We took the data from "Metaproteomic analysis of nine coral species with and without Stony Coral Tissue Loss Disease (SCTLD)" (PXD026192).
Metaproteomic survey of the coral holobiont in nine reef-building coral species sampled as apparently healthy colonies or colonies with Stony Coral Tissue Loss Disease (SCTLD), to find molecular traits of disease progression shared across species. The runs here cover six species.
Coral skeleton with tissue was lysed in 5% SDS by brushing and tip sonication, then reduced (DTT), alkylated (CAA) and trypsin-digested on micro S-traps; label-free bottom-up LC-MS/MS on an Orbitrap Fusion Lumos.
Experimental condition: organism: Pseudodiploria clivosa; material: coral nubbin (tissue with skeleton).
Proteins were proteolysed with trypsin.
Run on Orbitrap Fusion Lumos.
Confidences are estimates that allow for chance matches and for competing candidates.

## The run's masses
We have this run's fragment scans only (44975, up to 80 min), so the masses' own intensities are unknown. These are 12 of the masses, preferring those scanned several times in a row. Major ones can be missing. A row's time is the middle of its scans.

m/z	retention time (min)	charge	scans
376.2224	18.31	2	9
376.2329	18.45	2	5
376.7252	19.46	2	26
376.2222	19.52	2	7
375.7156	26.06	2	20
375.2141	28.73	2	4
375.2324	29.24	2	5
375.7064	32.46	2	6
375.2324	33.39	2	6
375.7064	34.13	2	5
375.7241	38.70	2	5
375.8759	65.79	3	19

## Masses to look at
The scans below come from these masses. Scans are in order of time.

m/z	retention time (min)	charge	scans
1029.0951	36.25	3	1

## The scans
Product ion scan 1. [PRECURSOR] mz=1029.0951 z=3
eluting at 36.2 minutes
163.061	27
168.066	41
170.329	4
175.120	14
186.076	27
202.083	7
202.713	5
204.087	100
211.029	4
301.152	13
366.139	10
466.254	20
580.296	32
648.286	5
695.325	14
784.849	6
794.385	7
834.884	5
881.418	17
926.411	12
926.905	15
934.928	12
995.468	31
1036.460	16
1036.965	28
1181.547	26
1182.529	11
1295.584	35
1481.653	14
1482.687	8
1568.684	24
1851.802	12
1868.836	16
Assigned peaks: 204.087 = HexNAc oxonium | 168.066 = HexNAc-2H2O oxonium | 1295.584 = y(11) | 580.296 = y(5) | 995.468 = y(9) | 1036.965 = Y1 2+ iso1 | 186.076 = HexNAc-H2O oxonium | 1181.547 = y(10) | 1568.684 = y(13) | 466.254 = y(4) | 881.418 = y(8) | 1036.460 = Y1 2+ | 1868.836 = Y0 | 695.325 = y(6) | 1481.653 = y(12) | 175.120 = y(1) | 301.152 = b(3) | 934.928 = Y0 2+ | 366.139 = HexHexNAc oxonium | 202.083 = b(2) | 794.385 = y(7) | 784.849 = y(13) 2+
Suggested sequence: SN(+1216.42)VSWNWNSVDNGPHR (highly likely)

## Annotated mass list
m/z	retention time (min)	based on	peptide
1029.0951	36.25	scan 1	SN(+1216.42)VSWNWNSVDNGPHR